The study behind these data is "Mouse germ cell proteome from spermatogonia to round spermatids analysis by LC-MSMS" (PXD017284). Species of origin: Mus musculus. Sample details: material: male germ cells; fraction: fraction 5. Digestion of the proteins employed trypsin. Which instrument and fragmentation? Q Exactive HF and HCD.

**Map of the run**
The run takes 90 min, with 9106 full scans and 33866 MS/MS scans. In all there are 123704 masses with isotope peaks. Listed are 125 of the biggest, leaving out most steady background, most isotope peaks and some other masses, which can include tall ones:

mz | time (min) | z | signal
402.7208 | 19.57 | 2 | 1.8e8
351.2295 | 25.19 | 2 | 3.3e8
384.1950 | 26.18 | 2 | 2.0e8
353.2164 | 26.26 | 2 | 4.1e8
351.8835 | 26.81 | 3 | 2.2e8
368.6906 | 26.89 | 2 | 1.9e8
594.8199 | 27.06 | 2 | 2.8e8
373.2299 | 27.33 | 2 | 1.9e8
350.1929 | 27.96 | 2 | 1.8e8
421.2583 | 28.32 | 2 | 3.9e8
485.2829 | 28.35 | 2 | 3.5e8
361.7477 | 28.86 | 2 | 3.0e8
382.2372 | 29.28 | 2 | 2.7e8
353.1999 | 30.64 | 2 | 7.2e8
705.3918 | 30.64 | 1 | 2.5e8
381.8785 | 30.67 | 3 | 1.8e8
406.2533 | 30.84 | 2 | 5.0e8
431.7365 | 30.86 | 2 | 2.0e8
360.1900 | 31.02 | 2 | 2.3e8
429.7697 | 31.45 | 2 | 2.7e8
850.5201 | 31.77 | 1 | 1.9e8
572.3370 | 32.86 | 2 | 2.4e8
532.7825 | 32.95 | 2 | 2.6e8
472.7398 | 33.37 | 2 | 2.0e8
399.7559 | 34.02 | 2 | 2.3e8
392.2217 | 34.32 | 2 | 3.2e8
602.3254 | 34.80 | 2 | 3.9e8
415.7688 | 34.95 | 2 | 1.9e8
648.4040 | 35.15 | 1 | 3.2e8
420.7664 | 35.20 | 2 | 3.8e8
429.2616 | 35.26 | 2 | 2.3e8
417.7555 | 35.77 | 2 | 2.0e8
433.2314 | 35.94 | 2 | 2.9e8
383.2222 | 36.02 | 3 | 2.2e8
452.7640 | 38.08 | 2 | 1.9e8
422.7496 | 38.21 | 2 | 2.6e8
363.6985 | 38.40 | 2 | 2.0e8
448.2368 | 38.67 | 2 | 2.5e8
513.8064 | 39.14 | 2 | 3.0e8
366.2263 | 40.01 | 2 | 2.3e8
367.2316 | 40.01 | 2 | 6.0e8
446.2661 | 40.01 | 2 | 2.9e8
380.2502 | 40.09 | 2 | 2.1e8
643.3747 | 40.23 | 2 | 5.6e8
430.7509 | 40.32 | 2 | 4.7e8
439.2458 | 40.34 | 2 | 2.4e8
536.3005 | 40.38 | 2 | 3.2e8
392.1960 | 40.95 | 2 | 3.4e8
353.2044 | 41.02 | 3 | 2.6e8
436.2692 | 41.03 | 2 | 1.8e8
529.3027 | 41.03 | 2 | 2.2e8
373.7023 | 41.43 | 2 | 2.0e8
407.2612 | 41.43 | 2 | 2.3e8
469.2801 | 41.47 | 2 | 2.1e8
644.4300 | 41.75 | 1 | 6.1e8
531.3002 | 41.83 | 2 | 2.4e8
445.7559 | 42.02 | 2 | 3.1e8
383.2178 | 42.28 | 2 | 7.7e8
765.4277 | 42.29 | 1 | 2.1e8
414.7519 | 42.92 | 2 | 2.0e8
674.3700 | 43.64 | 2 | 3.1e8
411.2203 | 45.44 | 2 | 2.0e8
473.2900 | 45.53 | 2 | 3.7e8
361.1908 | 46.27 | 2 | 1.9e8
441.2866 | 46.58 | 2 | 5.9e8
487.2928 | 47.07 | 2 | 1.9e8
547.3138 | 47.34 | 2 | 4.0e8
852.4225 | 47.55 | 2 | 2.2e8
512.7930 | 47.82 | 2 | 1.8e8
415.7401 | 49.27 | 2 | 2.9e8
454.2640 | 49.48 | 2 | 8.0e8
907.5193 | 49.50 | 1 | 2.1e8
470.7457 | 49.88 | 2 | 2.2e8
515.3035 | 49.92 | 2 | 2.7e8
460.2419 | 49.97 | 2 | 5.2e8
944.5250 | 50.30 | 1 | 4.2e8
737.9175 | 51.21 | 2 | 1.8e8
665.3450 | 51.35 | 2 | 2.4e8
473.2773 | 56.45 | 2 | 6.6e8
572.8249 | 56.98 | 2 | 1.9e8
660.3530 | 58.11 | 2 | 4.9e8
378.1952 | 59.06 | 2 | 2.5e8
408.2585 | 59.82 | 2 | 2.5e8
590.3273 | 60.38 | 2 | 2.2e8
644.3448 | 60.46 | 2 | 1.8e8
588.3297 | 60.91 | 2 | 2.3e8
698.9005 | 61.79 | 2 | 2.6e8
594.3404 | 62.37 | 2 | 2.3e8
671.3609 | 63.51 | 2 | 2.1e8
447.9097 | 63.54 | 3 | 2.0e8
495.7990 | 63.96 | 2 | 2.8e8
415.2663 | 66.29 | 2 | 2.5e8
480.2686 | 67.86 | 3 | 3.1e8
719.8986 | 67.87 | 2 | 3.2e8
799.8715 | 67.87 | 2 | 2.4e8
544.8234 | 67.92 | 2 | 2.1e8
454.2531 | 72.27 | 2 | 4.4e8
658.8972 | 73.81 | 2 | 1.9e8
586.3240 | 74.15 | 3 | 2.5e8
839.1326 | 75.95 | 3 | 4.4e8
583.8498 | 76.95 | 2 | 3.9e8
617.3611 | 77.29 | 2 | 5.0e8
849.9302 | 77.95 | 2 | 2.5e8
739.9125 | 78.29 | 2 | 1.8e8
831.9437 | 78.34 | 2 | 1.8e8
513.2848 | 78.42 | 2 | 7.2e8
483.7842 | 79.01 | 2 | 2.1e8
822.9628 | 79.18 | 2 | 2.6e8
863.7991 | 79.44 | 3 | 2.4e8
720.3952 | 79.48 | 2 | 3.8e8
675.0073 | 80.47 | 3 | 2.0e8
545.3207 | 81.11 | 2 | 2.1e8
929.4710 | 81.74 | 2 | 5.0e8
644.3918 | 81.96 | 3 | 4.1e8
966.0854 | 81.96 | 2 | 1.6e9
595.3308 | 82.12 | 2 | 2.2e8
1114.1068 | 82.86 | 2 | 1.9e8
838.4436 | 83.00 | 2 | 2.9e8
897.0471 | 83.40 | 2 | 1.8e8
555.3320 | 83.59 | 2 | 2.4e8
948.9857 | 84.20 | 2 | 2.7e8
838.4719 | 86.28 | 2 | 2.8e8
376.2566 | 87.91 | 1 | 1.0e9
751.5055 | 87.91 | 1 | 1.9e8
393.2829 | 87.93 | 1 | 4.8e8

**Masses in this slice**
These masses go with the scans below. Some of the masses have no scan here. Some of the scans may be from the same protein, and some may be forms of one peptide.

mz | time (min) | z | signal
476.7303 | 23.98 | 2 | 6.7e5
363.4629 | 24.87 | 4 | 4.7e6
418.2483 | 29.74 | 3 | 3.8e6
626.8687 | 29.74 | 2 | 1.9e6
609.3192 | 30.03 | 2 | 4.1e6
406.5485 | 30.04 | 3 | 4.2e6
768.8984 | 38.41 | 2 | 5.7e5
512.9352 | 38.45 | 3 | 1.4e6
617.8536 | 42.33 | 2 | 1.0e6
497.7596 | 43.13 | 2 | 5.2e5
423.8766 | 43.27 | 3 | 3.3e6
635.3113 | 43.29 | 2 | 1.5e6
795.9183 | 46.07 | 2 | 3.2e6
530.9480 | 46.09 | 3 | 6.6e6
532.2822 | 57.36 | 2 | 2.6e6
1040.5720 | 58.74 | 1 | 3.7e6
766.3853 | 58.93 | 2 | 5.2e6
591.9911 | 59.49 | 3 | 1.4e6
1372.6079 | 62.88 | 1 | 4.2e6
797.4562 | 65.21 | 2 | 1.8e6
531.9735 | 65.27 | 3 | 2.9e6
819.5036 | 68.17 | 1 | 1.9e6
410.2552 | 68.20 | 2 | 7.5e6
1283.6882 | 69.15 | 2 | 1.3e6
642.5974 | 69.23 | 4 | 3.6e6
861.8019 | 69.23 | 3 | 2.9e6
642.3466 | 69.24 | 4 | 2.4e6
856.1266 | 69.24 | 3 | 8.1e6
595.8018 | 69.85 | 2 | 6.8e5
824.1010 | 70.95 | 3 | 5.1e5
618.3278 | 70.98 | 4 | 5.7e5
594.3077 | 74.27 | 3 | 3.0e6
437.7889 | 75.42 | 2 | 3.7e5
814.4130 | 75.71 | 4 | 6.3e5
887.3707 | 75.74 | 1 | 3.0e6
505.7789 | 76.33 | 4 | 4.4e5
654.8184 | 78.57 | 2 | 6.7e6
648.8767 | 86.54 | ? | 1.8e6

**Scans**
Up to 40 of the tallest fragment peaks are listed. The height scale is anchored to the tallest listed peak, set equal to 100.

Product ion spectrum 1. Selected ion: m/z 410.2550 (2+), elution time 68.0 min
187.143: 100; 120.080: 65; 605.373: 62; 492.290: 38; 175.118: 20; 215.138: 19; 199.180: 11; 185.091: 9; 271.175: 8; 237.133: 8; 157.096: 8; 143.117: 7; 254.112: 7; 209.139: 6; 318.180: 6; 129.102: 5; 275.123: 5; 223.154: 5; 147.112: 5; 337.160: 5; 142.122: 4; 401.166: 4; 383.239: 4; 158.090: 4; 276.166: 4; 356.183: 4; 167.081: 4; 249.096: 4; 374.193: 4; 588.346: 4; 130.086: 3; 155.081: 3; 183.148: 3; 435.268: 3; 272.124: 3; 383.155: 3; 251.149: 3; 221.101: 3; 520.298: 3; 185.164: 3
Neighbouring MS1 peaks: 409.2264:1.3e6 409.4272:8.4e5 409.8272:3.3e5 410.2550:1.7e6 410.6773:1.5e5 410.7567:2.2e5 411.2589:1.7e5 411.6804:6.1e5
Peak identities:
- 175.118: y1 +R
- 435.268: y3 +FL
- 492.290: y4 +G
- 605.373: y5 +I
- 215.138: b2 +TL
- 158.090: y1-NH3
- 271.175: y2-NH3
- 588.346: y5-NH3
- 187.143: a2
- 318.180: internal IGF
- 120.080: imm. F
Best candidate: TLIGFLR, 0.98
Protein: U6 snRNA-associated Sm-like protein LSm1 (Lsm1, Q8VC85)
Looks chimeric with: SPSELFAQHIVTIVHHVK, 5+, precursor 409.23. Ions: y1 147.112, b2 185.091, b3 272.124, y3 383.239, b4 401.166, y4 520.298

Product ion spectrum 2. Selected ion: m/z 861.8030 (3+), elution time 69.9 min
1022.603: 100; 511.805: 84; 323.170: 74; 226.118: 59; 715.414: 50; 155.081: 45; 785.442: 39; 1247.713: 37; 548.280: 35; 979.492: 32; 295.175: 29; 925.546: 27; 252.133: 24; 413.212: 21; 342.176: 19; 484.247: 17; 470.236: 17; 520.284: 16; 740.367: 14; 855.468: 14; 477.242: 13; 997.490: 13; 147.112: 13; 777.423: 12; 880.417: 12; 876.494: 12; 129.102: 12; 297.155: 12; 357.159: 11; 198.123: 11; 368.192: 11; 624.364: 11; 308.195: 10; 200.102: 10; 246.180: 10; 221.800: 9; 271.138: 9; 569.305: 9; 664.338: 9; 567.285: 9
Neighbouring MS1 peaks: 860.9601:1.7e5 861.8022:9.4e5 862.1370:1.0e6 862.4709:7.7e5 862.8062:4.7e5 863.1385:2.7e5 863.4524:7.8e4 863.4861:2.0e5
Peak identities:
- 147.112: y1 +K
- 246.180: y2 +V
- 715.414: y7
- 925.546: y9 +PL
- 1022.603: y10 +P
- 511.805: y10++
- 1247.713: y13 +PGA
- 624.364: y13++
- 200.102: b3 +GAA
- 271.138: b4 +A
- 342.176: b5 +A
- 413.212: b6 +A
- 484.247: b7 +A
- 740.367: b10 +GQA
- 997.490: b13 +GTV
- 129.102: y1-H2O
- 880.417: b12-H2O
- 979.492: b13-H2O
- 155.081: internal PG
- 226.118: internal GAP
- 297.155: internal APGA
- 308.195: internal PPL
- 323.170: internal PGAP
- 357.159: internal PGMA
- 569.305: internal PGMAIV
Best candidate: GAAAAAAGQAGTVPP(ox)GAPGAPPLPGMAIVK selected as M+1, 0.85; or GAAAAAAGQAGTVP(ox)PGAPGAPPLPGMAIVK selected as M+1, 0.05
Protein: Transcription intermediary factor 1-beta (Trim28, Q62318)

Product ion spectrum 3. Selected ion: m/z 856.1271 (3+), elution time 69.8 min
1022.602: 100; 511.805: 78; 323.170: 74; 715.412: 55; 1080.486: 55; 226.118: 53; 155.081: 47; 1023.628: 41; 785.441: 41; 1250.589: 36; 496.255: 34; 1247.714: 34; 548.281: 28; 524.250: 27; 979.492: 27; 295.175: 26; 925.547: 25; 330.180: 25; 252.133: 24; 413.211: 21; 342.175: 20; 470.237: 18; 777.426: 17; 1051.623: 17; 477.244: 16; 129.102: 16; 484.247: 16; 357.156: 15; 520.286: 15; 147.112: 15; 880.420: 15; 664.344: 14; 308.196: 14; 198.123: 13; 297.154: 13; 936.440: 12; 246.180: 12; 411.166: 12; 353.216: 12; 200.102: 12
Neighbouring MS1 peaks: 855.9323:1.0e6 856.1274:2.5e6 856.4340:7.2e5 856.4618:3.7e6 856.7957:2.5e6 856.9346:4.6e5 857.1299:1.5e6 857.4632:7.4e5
Peak identities:
- 147.112: y1 +K
- 246.180: y2 +V
- 715.412: y7
- 925.547: y9 +PL
- 1022.602: y10 +P
- 511.805: y10++
- 1247.714: y13 +PGA
- 785.441: y17++
- 200.102: b3 +GAA
- 342.175: b5 +AA
- 413.211: b6 +A
- 484.247: b7 +A
- 129.102: y1-H2O
- 880.420: b12-H2O
- 979.492: b13-H2O
- 155.081: internal PG
- 226.118: internal PGA
- 252.133: internal PPG
- 297.154: internal APGA
- 308.196: internal PPL
- 323.170: internal PPGA
- 357.156: internal PGMA
- 470.237: internal PGMAI
- 477.244: internal PPGAPG
- 496.255: internal PLPGM
Best candidate: GAAAAAAGQAGTVPPGAPGAPPLPGMAIVK, 0.90
Protein: Transcription intermediary factor 1-beta (Trim28, Q62318)

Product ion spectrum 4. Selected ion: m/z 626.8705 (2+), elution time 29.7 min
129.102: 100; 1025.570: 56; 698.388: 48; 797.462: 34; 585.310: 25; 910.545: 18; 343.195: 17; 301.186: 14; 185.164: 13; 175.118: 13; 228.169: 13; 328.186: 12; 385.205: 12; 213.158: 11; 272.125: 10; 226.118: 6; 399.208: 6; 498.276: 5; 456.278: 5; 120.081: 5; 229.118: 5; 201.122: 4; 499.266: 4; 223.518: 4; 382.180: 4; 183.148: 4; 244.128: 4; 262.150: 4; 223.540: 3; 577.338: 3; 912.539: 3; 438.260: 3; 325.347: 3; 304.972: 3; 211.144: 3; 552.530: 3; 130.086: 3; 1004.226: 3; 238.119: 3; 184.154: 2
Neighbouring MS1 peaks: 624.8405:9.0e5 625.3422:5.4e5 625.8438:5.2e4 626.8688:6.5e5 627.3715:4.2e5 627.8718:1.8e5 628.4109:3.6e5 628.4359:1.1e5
Peak identities:
- 175.118: y1 +R
- 262.150: y2 +S
- 399.208: y3 +H
- 498.276: y4 +V
- 585.310: y5 +S
- 698.388: y6 +L
- 797.462: y7 +V
- 910.545: y8 +L
- 1025.570: y9 +D
- 577.338: y10++ +K
- 228.169: b2 +VK
- 343.195: b3 +D
- 456.278: b4 +L
- 382.180: y3-NH3
- 211.144: b2-NH3
- 185.164: internal LV-CO
- 201.122: internal LS
- 213.158: internal LV
- 229.118: internal DL
- 244.128: internal KD
- 328.186: internal DLV
Best candidate: VKDLVLSVHSR, 0.99
Protein: Spliceosome associated factor 3, U4/U6 recycling protein (Sart3, Q9JLI8)

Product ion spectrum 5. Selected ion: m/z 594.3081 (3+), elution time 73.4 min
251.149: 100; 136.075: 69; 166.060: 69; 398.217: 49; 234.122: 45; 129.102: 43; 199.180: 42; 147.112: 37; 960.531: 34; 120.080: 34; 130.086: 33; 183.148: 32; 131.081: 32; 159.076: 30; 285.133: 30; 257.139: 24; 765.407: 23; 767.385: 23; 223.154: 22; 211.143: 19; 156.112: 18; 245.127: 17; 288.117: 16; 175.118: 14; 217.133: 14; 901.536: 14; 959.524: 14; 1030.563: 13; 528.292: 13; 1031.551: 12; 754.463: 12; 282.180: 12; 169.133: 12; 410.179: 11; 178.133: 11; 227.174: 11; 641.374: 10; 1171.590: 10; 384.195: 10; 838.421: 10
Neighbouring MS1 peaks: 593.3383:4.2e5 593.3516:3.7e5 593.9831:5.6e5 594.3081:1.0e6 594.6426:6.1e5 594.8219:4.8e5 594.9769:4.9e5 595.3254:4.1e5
Peak identities:
- 147.112: y1 +K
- 767.385: y7
- 384.195: y7++
- 838.421: y8 +A
- 251.149: b2 +IH
- 398.217: b3 +F
- 129.102: y1-H2O
- 130.086: y1-NH3
- 223.154: a2
- 282.180: internal PLA
- 120.080: imm. F
- 136.075: imm. Y
Best candidate: IHFPLATYAPVISAEK, carrying an aluminium ion in place of three protons (+23.958 Da) at an undetermined site, 0.40
Protein: Tubulin alpha-3 chain (Tuba3a, P05214) (or a close relative), if the peptide is right

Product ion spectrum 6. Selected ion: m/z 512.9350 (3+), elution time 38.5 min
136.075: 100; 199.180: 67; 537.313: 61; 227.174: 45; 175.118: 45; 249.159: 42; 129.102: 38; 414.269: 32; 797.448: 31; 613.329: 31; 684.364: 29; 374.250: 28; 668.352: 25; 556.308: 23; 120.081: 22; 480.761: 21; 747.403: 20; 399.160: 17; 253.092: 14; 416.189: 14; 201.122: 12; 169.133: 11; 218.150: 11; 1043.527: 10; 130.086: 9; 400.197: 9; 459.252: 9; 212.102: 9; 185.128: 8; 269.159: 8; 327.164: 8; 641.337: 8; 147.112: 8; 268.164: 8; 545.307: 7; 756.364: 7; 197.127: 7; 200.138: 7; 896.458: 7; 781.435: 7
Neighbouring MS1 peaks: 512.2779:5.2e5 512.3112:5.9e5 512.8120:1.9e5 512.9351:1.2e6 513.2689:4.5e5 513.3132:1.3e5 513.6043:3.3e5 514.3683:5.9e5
Peak identities:
- 175.118: y1 +R
- 374.250: y3 +AK
- 537.313: y4 +Y
- 269.159: y4++
- 668.352: y5 +M
- 781.435: y6 +L
- 896.458: y7 +D
- 1043.527: y8 +F
- 641.337: b5
- 756.364: b6 +D
- 201.122: a2
- 120.081: imm. F
- 136.075: imm. Y
Best candidate: LDHKFDLMYAKR, 0.99
Protein: Tubulin alpha-3 chain (Tuba3a, P05214) (or a close relative)

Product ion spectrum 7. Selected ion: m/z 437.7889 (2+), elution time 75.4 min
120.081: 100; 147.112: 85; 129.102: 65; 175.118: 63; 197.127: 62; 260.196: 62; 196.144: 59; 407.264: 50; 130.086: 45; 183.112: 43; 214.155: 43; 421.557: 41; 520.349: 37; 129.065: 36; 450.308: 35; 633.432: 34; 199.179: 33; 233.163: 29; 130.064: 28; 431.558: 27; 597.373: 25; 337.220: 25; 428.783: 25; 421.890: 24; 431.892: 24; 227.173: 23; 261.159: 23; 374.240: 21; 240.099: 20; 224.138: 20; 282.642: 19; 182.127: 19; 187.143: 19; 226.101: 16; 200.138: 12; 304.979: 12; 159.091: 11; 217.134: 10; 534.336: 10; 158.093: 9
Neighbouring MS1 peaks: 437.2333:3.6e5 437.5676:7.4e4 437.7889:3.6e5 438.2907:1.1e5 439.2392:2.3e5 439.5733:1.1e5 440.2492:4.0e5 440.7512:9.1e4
Peak identities:
- 147.112: y1 +K
- 260.196: y2 +L
- 407.264: y3 +F
- 520.349: y4 +L
- 633.432: y5 +L
- 129.102: y1-H2O
- 130.086: y1-NH3
- 224.138: b2-H2O
- 337.220: b3-H2O
- 450.308: b4-H2O
- 597.373: b5-H2O
- 214.155: a2
- 428.783: parent-H2O++
- 199.179: internal IL-CO
- 227.173: internal IL
- 233.163: internal LF-CO
- 261.159: internal LF
- 120.081: imm. F
Best candidate: QILLFLK, 0.99
Protein: Transcription termination factor 3, mitochondrial (Mterf3, Q8R3J4)

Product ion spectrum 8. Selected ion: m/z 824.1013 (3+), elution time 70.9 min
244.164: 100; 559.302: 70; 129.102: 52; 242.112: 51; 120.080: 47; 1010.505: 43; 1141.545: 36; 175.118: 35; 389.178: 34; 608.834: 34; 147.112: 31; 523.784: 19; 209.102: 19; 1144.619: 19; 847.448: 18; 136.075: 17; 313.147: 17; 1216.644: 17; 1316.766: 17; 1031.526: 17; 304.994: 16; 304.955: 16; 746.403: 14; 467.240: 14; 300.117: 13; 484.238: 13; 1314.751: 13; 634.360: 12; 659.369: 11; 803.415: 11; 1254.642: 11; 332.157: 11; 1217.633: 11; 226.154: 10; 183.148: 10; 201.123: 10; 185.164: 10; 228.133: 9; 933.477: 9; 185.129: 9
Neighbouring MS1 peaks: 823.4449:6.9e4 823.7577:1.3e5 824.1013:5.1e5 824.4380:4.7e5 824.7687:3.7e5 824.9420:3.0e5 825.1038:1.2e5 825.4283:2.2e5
Peak identities:
- 147.112: y1 +K
- 244.164: y2 +P
- 659.369: y7
- 746.403: y8 +S
- 847.448: y9 +T
- 1010.505: y10 +Y
- 1141.545: y11 +M
- 1254.642: y12 +I
- 209.102: b2 +AH
- 634.360: b6
- 933.477: b9 +PSD
- 467.240: b9++
- 523.784: b10++ +I
- 559.302: b11++ +A
- 1216.644: b12 +V
- 608.834: b12++
- 129.102: y1-H2O
- 226.154: y2-H2O
- 803.415: b15-H2O++
- 185.129: internal IA
- 300.117: internal PSD
- 484.238: internal PSDIA
- 136.075: imm. Y
Best candidate: AHSKPLPSDIAVIMYTSGSTGIPK, 0.99
Protein: Fatty acid CoA ligase Acsl3 (Acsl3, Q9CZW4)

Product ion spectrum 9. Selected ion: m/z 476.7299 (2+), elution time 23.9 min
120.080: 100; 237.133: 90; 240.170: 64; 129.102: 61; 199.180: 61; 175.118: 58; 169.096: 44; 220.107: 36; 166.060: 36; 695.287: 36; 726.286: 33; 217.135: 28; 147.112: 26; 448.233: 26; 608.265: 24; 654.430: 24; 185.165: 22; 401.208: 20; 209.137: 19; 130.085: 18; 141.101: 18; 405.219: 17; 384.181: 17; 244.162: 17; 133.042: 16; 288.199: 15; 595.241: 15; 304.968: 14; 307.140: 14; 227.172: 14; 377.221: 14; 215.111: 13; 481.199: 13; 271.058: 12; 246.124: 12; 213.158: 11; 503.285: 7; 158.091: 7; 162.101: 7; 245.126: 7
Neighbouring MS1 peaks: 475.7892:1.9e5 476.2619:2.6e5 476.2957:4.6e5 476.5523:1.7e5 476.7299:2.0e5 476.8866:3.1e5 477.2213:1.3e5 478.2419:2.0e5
Peak identities:
- 147.112: y1 +K
- 307.140: y2 +C(cam)
- 481.199: y4 +SS
- 595.241: y5 +N
- 726.286: y6 +M
- 227.172: b2 +LL
- 129.102: y1-H2O
- 130.085: y1-NH3
- 199.180: a2
- 133.042: imm. C(cam)
Best candidate: LLMNSSC(cam)K, 0.99
Protein: TNFAIP3-interacting protein 1 (Tnip1, Q9WUU8)

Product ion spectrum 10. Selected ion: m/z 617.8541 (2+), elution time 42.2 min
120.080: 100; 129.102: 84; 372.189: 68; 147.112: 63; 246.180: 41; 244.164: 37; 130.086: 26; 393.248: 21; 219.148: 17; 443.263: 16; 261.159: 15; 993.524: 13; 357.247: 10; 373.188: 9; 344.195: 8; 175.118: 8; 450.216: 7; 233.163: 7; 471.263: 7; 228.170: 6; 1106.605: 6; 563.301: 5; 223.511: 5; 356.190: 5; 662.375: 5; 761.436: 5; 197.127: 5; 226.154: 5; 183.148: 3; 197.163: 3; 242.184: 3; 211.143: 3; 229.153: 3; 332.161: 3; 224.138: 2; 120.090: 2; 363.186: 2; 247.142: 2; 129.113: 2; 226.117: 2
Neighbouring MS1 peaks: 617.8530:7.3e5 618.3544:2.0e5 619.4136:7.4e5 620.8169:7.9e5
Peak identities:
- 147.112: y1 +K
- 363.186: y3 +SE
- 450.216: y4 +S
- 563.301: y5 +L
- 662.375: y6 +V
- 761.436: y7 +V
- 993.524: y9 +TM
- 1106.605: y10 +L
- 242.184: b2 +KL
- 393.248: b7++
- 129.102: y1-H2O
- 130.086: y1-NH3
- 332.161: internal TMV
- 443.263: internal MVVL
Best candidate: KLTMVVLSSEK, 0.99
Protein: THO complex subunit 2 (Thoc2, B1AZI6)

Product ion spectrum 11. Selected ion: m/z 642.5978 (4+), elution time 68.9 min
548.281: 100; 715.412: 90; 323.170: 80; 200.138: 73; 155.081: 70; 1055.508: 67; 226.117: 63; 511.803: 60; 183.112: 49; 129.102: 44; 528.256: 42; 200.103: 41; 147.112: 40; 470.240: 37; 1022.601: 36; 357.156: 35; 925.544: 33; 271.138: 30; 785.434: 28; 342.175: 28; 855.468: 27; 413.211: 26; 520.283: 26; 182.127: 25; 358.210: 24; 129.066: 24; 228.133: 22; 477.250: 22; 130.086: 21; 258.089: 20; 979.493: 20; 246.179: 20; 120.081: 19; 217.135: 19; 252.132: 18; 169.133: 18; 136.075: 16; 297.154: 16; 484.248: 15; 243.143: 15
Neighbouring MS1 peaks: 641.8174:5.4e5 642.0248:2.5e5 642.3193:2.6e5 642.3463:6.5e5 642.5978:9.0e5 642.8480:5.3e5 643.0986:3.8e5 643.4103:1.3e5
Peak identities:
- 147.112: y1 +K
- 246.179: y2 +V
- 715.412: y7
- 358.210: y7++
- 925.544: y9 +PL
- 1022.601: y10 +P
- 511.803: y10++
- 785.434: y17++
- 129.066: b2 +GA
- 200.103: b3 +A
- 271.138: b4 +A
- 342.175: b5 +A
- 413.211: b6 +A
- 484.248: b7 +A
- 129.102: y1-H2O
- 130.086: y1-NH3
- 979.493: b13-H2O
- 243.143: a4
- 226.117: internal PGA
- 252.132: internal PPG
- 297.154: internal APGA
- 323.170: internal PPGA
- 357.156: internal PGMA
- 470.240: internal PGMAI
Best candidate: GAAAAAAGQAGTVPPGAPGAPPLPGMAIVK selected as M+1, 0.90
Protein: Transcription intermediary factor 1-beta (Trim28, Q62318)

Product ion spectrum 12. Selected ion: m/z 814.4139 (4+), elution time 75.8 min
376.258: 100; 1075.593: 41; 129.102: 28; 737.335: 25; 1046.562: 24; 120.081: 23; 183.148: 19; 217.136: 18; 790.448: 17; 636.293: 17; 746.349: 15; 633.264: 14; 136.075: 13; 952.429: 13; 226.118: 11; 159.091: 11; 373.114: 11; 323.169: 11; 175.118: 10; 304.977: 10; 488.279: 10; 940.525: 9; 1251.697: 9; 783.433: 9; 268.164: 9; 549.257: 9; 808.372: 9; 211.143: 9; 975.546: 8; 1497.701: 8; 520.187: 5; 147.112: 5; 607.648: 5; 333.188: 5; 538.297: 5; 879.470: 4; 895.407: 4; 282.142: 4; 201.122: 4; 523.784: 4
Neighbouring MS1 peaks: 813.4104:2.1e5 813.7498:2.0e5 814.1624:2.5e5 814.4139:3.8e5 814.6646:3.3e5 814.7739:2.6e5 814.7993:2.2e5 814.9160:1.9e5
Peak identities:
- 175.118: y1 +R
- 333.188: y3 +GT
- 549.257: y5 +SE
- 636.293: y6 +S
- 737.335: y7 +T
- 808.372: y8 +A
- 895.407: y9 +S
- 952.429: y10 +G
- 1497.701: y15
- 268.164: b3 +LGP
- 790.448: b8
- 975.546: b19-NH3++
- 282.142: internal SPP
- 323.169: internal PPQ
- 120.081: imm. F
- 159.091: imm. W
Best candidate: LGPISPPQPPSVSAWNKPLTSFGSATSSEGTR selected as M+1, 0.90
Protein: Protein PRRC2C (Prrc2c, Q3TLH4)

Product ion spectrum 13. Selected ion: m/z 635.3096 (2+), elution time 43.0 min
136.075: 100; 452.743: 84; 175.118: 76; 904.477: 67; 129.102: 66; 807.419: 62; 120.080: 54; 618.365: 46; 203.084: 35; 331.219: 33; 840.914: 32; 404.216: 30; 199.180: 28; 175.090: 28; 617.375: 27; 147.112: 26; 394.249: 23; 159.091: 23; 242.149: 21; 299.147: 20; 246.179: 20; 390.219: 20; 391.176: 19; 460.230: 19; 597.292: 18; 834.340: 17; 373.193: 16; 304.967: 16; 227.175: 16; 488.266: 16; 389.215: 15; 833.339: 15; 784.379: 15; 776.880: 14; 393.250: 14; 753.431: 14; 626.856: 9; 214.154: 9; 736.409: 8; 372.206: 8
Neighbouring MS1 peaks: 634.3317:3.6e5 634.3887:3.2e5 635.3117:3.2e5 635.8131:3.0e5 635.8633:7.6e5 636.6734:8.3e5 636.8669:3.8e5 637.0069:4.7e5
Peak identities:
- 175.118: y1 +R
- 460.230: y4 +GPM
- 597.292: y5 +H
- 299.147: y5++
- 807.419: y7 +PL
- 404.216: y7++
- 904.477: y8 +P
- 452.743: y8++
- 203.084: b2 +MA
- 175.090: a2
- 136.075: imm. Y
Best candidate: MAYPPLHGPMR, 0.98
Protein: Protein PRRC2C (Prrc2c, Q3TLH4)

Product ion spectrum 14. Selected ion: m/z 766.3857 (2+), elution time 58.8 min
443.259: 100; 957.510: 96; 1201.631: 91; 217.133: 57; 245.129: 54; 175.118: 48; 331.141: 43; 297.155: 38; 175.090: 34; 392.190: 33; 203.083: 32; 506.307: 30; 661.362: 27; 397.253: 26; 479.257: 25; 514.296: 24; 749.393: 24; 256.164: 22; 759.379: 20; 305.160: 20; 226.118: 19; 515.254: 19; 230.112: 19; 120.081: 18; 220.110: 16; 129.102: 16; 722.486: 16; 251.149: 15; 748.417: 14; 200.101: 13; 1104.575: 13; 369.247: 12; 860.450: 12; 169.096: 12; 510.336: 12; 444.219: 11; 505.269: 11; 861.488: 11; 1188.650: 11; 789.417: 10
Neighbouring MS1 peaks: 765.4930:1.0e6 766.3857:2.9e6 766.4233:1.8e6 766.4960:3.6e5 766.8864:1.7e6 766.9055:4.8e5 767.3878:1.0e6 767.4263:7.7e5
Peak identities:
- 443.259: y4
- 514.296: y5 +A
- 661.362: y6 +F
- 789.417: y7 +Q
- 860.450: y8 +A
- 957.510: y9 +P
- 479.257: y9++
- 1104.575: y10 +F
- 1201.631: y11 +P
- 203.083: b2 +MA
- 331.141: b3 +Q
- 129.102: y1-H2O
- 175.090: a2
- 169.096: internal PA
- 200.101: internal AQ
- 217.133: internal PF-CO
- 226.118: internal QP
- 245.129: internal PF
- 297.155: internal AQP
- 444.219: internal AQPF
- 515.254: internal PAQFA
- 120.081: imm. F
Best candidate: MAQPFPAQFAPQAK, 0.99
Protein: a variant or close relative of Protein PRRC2C (Prrc2c, Q3TLH4)

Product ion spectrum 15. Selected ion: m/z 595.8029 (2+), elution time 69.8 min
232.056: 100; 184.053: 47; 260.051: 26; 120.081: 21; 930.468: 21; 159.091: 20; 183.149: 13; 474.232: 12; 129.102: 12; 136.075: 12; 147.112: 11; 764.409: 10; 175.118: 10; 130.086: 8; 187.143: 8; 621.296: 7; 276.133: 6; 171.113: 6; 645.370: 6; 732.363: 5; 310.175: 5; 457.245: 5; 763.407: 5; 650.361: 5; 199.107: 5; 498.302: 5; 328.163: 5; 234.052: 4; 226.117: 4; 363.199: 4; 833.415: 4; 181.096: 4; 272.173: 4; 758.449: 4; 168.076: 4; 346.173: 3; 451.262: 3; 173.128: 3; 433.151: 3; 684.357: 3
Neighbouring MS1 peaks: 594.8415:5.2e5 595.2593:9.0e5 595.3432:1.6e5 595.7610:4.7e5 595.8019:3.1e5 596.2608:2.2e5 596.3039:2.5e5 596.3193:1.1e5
Peak identities:
- 147.112: y1 +K
- 498.302: y4 +HTI
- 645.370: y5 +F
- 758.449: y6 +I
- 433.151: b3 +MDW
- 129.102: y1-H2O
- 130.086: y1-NH3
- 120.081: imm. F
- 159.091: imm. W
Best candidate: MDWIFHTIK, 0.99
Protein: Phosphatidylinositol 4,5-bisphosphate 3-kinase catalytic subunit alpha isoform (Pik3ca, P42337)

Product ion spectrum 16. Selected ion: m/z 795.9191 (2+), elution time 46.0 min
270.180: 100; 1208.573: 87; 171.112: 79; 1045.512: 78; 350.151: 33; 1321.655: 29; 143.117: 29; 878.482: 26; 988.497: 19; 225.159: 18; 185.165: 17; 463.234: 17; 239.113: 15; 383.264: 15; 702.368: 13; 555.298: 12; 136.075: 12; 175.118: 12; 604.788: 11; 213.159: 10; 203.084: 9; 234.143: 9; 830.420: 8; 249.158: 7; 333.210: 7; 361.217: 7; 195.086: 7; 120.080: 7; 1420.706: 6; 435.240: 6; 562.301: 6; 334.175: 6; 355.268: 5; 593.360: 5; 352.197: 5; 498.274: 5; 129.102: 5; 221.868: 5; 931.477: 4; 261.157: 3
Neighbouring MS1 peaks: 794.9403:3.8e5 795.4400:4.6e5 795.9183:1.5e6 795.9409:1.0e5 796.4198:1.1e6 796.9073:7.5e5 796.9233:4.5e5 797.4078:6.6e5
Peak identities:
- 175.118: y1 +R
- 361.217: y3 +SV
- 498.274: y4 +H
- 555.298: y5 +G
- 702.368: y6 +F
- 830.420: y7 +Q
- 931.477: y8 +T
- 988.497: y9 +G
- 1045.512: y10 +G
- 1208.573: y11 +Y
- 604.788: y11++
- 1321.655: y12 +I
- 171.112: b2 +AV
- 270.180: b3 +V
- 383.264: b4 +I
- 143.117: a2
- 355.268: a4
- 185.165: internal VI-CO
- 195.086: internal GH
- 213.159: internal VI
- 334.175: internal IYG
- 120.080: imm. F
- 136.075: imm. Y
Best candidate: AVVIYGGTQFGHSVR, 0.99
Protein: ATP-dependent RNA helicase DDX4 (Ddx4, Q61496)

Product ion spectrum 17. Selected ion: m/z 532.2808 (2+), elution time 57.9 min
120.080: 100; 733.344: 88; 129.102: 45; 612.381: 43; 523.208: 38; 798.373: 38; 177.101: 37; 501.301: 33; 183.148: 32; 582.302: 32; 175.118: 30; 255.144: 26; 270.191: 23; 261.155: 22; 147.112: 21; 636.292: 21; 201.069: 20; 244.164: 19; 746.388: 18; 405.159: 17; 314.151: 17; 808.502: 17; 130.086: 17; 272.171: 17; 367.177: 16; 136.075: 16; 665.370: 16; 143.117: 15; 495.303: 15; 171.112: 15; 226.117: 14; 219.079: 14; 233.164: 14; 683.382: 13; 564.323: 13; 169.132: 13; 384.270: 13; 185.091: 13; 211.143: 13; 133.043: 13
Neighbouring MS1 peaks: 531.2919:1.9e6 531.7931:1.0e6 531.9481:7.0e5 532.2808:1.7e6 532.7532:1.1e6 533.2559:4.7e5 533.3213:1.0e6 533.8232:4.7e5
Peak identities:
- 147.112: y1 +K
- 501.301: y5
- 746.388: y7 +NM
- 129.102: y1-H2O
- 130.086: y1-NH3
- 177.101: a2
- 120.080: imm. F
Best candidate: GFINMPSVAK, 0.90
Protein: PHD finger protein 3 (Phf3, B2RQG2)

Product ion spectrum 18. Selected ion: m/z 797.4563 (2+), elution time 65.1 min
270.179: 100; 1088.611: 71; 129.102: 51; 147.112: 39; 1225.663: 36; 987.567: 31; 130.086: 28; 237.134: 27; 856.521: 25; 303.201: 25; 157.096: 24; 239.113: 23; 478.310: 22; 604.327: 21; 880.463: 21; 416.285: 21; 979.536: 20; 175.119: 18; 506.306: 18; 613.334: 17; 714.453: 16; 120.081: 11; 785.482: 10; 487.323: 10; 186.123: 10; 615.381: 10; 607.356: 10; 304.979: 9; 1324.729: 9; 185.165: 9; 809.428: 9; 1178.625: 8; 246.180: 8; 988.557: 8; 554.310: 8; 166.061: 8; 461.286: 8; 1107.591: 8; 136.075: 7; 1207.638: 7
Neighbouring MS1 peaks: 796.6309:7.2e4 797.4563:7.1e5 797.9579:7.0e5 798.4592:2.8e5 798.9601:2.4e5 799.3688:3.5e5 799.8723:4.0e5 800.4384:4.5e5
Peak identities:
- 147.112: y1 +K
- 246.180: y2 +V
- 303.201: y3 +G
- 416.285: y4 +L
- 487.323: y5 +A
- 615.381: y6 +Q
- 714.453: y7 +V
- 785.482: y8 +A
- 856.521: y9 +A
- 987.567: y10 +M
- 1088.611: y11 +T
- 1225.663: y12 +H
- 613.334: y12++
- 1324.729: y13 +V
- 157.096: b2 +GV
- 270.179: b3 +I
- 506.306: b5 +VH
- 607.356: b6 +T
- 809.428: b8 +MA
- 880.463: b9 +A
- 979.536: b10 +V
- 1107.591: b11 +Q
- 554.310: b11++
- 1178.625: b12 +A
- 130.086: y1-NH3
- 1207.638: y12-H2O
- 604.327: y12-H2O++
- 129.102: a2
- 478.310: a5
- 237.134: internal VH
- 239.113: internal HT
Best candidate: GVIVHTMAAVQALGVK, 0.99
Protein: Fatty acid CoA ligase Acsl3 (Acsl3, Q9CZW4)

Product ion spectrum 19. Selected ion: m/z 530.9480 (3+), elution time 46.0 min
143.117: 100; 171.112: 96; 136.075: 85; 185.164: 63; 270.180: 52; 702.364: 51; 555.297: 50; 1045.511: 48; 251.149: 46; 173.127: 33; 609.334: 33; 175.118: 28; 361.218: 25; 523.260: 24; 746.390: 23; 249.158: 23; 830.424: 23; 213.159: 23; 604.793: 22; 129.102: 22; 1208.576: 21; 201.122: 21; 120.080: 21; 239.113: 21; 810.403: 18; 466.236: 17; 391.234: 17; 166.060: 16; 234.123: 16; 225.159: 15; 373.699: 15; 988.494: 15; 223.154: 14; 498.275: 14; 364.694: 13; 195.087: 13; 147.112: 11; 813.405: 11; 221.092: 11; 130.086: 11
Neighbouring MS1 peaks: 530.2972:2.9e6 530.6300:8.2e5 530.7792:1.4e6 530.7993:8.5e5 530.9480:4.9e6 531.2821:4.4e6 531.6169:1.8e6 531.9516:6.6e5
Same neutral mass as scan 16, at another charge and at about the same time. Shared peaks include that scan's y4, y5, y6, y7, y9, y10, y11 and y11++.
Peak identities:
- 175.118: y1 +R
- 361.218: y3 +SV
- 498.275: y4 +H
- 555.297: y5 +G
- 702.364: y6 +F
- 830.424: y7 +Q
- 466.236: y8++ +T
- 988.494: y9 +G
- 1045.511: y10 +G
- 523.260: y10++
- 1208.576: y11 +Y
- 604.793: y11++
- 171.112: b2 +AV
- 270.180: b3 +V
- 143.117: a2
- 185.164: internal VI-CO
- 195.087: internal GH
- 213.159: internal VI
- 221.092: internal YG
- 120.080: imm. F
- 136.075: imm. Y
Best candidate: AVVIYGGTQFGHSVR, 0.99
Protein: ATP-dependent RNA helicase DDX4 (Ddx4, Q61496)

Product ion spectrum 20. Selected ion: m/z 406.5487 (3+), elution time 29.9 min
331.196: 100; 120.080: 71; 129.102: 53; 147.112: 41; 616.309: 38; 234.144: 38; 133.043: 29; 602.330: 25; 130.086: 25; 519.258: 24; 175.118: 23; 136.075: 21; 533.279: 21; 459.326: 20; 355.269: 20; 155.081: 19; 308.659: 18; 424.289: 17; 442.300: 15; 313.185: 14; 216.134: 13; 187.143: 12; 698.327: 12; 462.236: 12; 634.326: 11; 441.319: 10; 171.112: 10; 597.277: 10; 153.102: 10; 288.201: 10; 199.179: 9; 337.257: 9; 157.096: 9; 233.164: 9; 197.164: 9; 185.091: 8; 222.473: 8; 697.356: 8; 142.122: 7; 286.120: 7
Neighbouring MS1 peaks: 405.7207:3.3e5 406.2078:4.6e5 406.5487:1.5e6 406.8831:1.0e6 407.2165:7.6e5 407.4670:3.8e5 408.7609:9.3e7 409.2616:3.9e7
Peak identities:
- 147.112: y1 +K
- 234.144: y2 +S
- 331.196: y3 +P
- 462.236: y4 +M
- 519.258: y5 +G
- 616.309: y6 +P
- 308.659: y6++
- 355.269: b3 +KLI
- 442.300: b4 +S
- 602.330: b5 +C(cam)
- 129.102: y1-H2O
- 130.086: y1-NH3
- 216.134: y2-H2O
- 313.185: y3-H2O
- 157.096: y3-H2O++
- 337.257: b3-H2O
- 424.289: b4-H2O
- 155.081: internal PG
- 185.091: internal PS
- 286.120: internal PGM
- 133.043: imm. C(cam)
Best candidate: KLISC(cam)PGMPSK, 0.99
Protein: ATP-dependent RNA helicase DDX4 (Ddx4, Q61496)

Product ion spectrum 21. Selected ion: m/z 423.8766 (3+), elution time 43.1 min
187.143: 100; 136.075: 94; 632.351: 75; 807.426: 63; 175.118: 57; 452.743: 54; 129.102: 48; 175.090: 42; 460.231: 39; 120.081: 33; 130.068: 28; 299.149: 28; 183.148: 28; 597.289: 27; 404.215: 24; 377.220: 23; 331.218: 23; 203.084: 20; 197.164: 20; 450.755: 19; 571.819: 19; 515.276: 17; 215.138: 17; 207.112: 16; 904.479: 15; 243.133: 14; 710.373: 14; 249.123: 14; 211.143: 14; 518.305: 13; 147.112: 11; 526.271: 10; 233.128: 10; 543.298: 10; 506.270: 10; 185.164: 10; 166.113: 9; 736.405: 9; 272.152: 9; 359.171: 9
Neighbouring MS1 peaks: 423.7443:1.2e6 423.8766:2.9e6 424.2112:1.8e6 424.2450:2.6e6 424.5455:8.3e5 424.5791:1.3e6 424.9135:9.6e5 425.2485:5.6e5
The same neutral mass as scan 13, at another charge and at about the same time. The peaks in common include that scan's y1, y4, y5, y5++, y7, y7++, y8 and y8++.
Peak identities:
- 175.118: y1 +R
- 460.231: y4 +GPM
- 597.289: y5 +H
- 299.149: y5++
- 710.373: y6 +L
- 807.426: y7 +P
- 404.215: y7++
- 904.479: y8 +P
- 452.743: y8++
- 203.084: b2 +MA
- 175.090: a2
- 183.148: internal PL-CO
- 211.143: internal PL
- 136.075: imm. Y
Best candidate: MAYPPLHGPMR, 0.99
Protein: Protein PRRC2C (Prrc2c, Q3TLH4)

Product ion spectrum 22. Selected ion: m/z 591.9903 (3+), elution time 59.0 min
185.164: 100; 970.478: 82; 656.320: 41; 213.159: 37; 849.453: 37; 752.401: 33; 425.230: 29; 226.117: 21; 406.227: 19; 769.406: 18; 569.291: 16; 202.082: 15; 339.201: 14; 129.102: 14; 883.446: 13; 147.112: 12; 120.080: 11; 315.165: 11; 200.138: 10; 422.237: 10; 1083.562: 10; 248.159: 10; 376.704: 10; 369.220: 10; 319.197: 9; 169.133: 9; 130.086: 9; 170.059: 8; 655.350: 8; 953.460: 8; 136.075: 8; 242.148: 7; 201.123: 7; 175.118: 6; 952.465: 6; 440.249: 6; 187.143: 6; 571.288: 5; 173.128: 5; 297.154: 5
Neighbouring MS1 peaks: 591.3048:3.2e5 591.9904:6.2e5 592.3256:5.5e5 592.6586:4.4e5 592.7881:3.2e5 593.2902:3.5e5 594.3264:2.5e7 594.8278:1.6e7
Peak identities:
- 175.118: y1 +R
- 369.220: y3 +PP
- 655.350: y6 +SAQ
- 752.401: y7 +P
- 376.704: y7++
- 849.453: y8 +P
- 425.230: y8++
- 242.148: b2 +LQ
- 339.201: b3 +P
- 297.154: internal AQP
- 440.249: internal PQIT
- 571.288: internal PQITM
Best candidate: LQPQITMIPPSAQPPR, 0.90
Protein: Eukaryotic translation initiation factor 4 gamma 2 (Eif4g2, Q62448)

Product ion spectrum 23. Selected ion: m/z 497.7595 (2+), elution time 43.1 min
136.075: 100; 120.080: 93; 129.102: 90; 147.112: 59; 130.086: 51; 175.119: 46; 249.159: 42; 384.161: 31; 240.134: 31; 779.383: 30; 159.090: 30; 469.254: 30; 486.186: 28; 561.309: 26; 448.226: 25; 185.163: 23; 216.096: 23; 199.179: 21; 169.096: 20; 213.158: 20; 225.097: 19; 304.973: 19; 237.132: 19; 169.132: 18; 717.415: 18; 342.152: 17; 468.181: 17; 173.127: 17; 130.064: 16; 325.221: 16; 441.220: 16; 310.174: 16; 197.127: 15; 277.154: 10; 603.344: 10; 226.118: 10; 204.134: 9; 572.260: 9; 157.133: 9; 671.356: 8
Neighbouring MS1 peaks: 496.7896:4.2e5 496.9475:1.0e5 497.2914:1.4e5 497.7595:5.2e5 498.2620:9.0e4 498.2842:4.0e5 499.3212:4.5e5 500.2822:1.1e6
Peak identities:
- 147.112: y1 +K
- 310.174: y2 +Y
- 572.260: b5
- 129.102: y1-H2O
- 130.086: y1-NH3
- 120.080: imm. F
- 136.075: imm. Y
Best candidate: MGFHVIYK, 0.90
Protein: Histone-lysine N-methyltransferase SETDB1 (Setdb1, O88974)

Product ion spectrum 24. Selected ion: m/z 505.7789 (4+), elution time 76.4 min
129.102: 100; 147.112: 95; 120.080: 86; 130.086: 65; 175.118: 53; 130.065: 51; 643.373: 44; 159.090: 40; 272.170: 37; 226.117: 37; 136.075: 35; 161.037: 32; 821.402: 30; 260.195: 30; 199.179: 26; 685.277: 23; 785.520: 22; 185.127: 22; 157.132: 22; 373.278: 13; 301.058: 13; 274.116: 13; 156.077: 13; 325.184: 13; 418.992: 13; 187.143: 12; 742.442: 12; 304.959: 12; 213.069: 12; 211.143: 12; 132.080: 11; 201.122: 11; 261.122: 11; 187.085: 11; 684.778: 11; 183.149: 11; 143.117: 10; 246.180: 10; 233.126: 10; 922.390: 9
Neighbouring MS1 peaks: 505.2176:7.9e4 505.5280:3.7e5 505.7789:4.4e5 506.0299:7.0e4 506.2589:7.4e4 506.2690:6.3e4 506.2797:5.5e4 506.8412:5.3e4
Peak identities:
- 147.112: y1 +K
- 246.180: y2 +V
- 643.373: y7
- 742.442: y8 +V
- 185.127: b2 +IA
- 129.102: y1-H2O
- 130.086: y1-NH3
- 157.132: a2
- 159.090: imm. W
Best candidate: IASWADIVNAHVVPGSGVVK selected as M+1, 0.90
Protein: Uridine 5'-monophosphate synthase (Umps, P13439)

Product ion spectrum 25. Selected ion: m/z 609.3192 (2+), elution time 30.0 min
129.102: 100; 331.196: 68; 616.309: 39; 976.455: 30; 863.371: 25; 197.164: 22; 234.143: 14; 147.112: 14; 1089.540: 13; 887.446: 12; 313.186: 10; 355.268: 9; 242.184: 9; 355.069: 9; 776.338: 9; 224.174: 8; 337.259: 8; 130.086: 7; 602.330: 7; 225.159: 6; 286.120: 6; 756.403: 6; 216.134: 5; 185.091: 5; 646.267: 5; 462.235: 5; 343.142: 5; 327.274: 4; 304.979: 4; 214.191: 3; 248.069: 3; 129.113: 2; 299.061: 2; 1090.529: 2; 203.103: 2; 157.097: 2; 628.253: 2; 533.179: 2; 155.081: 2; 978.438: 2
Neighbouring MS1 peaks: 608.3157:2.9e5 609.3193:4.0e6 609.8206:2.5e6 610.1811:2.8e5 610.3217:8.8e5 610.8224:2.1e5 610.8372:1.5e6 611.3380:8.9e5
Same neutral mass as scan 20, in a different charge state and at about the same time. Shared peaks include that scan's b3, b5, y1, y2, y3, y4 and y6.
Peak identities:
- 147.112: y1 +K
- 234.143: y2 +S
- 331.196: y3 +P
- 462.235: y4 +M
- 616.309: y6 +PG
- 776.338: y7 +C(cam)
- 863.371: y8 +S
- 976.455: y9 +I
- 1089.540: y10 +L
- 242.184: b2 +KL
- 355.268: b3 +I
- 602.330: b5 +SC(cam)
- 756.403: b7 +PG
- 887.446: b8 +M
- 129.102: y1-H2O
- 130.086: y1-NH3
- 216.134: y2-H2O
- 313.186: y3-H2O
- 224.174: b2-H2O
- 225.159: b2-NH3
- 337.259: b3-H2O
- 214.191: a2
- 327.274: a3
- 155.081: internal PG
- 157.097: internal PS-CO
- 185.091: internal PS
- 248.069: internal SC(cam)
- 286.120: internal PGM
Best candidate: KLISC(cam)PGMPSK, 0.99
Protein: ATP-dependent RNA helicase DDX4 (Ddx4, Q61496)

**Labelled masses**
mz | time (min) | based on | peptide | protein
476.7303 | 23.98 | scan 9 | LLMNSSC(cam)K | Tnip1
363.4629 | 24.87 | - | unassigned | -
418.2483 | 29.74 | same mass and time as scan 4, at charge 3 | VKDLVLSVHSR | Sart3
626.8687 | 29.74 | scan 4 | VKDLVLSVHSR | Sart3
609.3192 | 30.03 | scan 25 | KLISC(cam)PGMPSK | Ddx4
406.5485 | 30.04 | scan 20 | KLISC(cam)PGMPSK | Ddx4
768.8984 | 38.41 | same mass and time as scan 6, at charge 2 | LDHKFDLMYAKR | Tuba3a (or a close relative)
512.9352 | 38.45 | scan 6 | LDHKFDLMYAKR | Tuba3a (or a close relative)
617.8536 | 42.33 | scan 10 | KLTMVVLSSEK | Thoc2
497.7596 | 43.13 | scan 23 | MGFHVIYK | Setdb1
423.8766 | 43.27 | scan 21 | MAYPPLHGPMR | Prrc2c
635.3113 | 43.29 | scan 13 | MAYPPLHGPMR | Prrc2c
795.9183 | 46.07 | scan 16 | AVVIYGGTQFGHSVR | Ddx4
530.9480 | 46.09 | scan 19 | AVVIYGGTQFGHSVR | Ddx4
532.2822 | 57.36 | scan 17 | GFINMPSVAK | Phf3
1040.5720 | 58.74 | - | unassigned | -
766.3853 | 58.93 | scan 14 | MAQPFPAQFAPQAK | a variant or close relative of Prrc2c
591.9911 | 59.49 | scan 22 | LQPQITMIPPSAQPPR | Eif4g2
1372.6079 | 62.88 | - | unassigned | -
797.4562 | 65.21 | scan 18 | GVIVHTMAAVQALGVK | Acsl3
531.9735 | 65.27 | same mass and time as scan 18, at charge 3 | GVIVHTMAAVQALGVK | Acsl3
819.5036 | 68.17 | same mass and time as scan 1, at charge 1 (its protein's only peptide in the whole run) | TLIGFLR | Lsm1 (rests on one peptide)
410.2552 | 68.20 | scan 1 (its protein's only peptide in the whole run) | TLIGFLR | Lsm1 (rests on one peptide)
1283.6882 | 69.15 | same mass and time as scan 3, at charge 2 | GAAAAAAGQAGTVPPGAPGAPPLPGMAIVK | Trim28
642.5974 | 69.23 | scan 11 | GAAAAAAGQAGTVPPGAPGAPPLPGMAIVK selected as M+1 | Trim28
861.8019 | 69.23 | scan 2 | GAAAAAAGQAGTVPP(ox)GAPGAPPLPGMAIVK selected as M+1 (site uncertain) | Trim28
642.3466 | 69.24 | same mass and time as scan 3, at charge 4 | GAAAAAAGQAGTVPPGAPGAPPLPGMAIVK | Trim28
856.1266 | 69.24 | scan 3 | GAAAAAAGQAGTVPPGAPGAPPLPGMAIVK | Trim28
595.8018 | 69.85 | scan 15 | MDWIFHTIK | Pik3ca
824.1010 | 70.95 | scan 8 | AHSKPLPSDIAVIMYTSGSTGIPK | Acsl3
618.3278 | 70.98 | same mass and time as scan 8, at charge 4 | AHSKPLPSDIAVIMYTSGSTGIPK | Acsl3
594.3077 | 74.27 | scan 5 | IHFPLATYAPVISAEK, carrying an aluminium ion in place of three protons (+23.958 Da) at an undetermined site (only a guess) | Tuba3a (or a close relative), if the peptide is right
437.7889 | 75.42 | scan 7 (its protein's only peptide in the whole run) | QILLFLK | Mterf3 (rests on one peptide)
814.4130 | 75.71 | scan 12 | LGPISPPQPPSVSAWNKPLTSFGSATSSEGTR selected as M+1 | Prrc2c
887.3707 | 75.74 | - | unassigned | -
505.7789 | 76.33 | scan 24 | IASWADIVNAHVVPGSGVVK selected as M+1 | Umps
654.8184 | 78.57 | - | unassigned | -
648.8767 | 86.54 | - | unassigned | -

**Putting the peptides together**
- Scans 8 and 18: 2 peptides of Fatty acid CoA ligase Acsl3 (Acsl3, Q9CZW4). These scans cover residues 250-265 and 272-295 of its 720 residues.
- Scans 12, 13, 14 and 21: 3 peptides of Protein PRRC2C (Prrc2c, Q3TLH4) or of its close relatives.
- Scans 16, 19, 20 and 25: 2 peptides of ATP-dependent RNA helicase DDX4 (Ddx4, Q61496). These scans cover residues 369-383 and 435-445 of its 702 residues.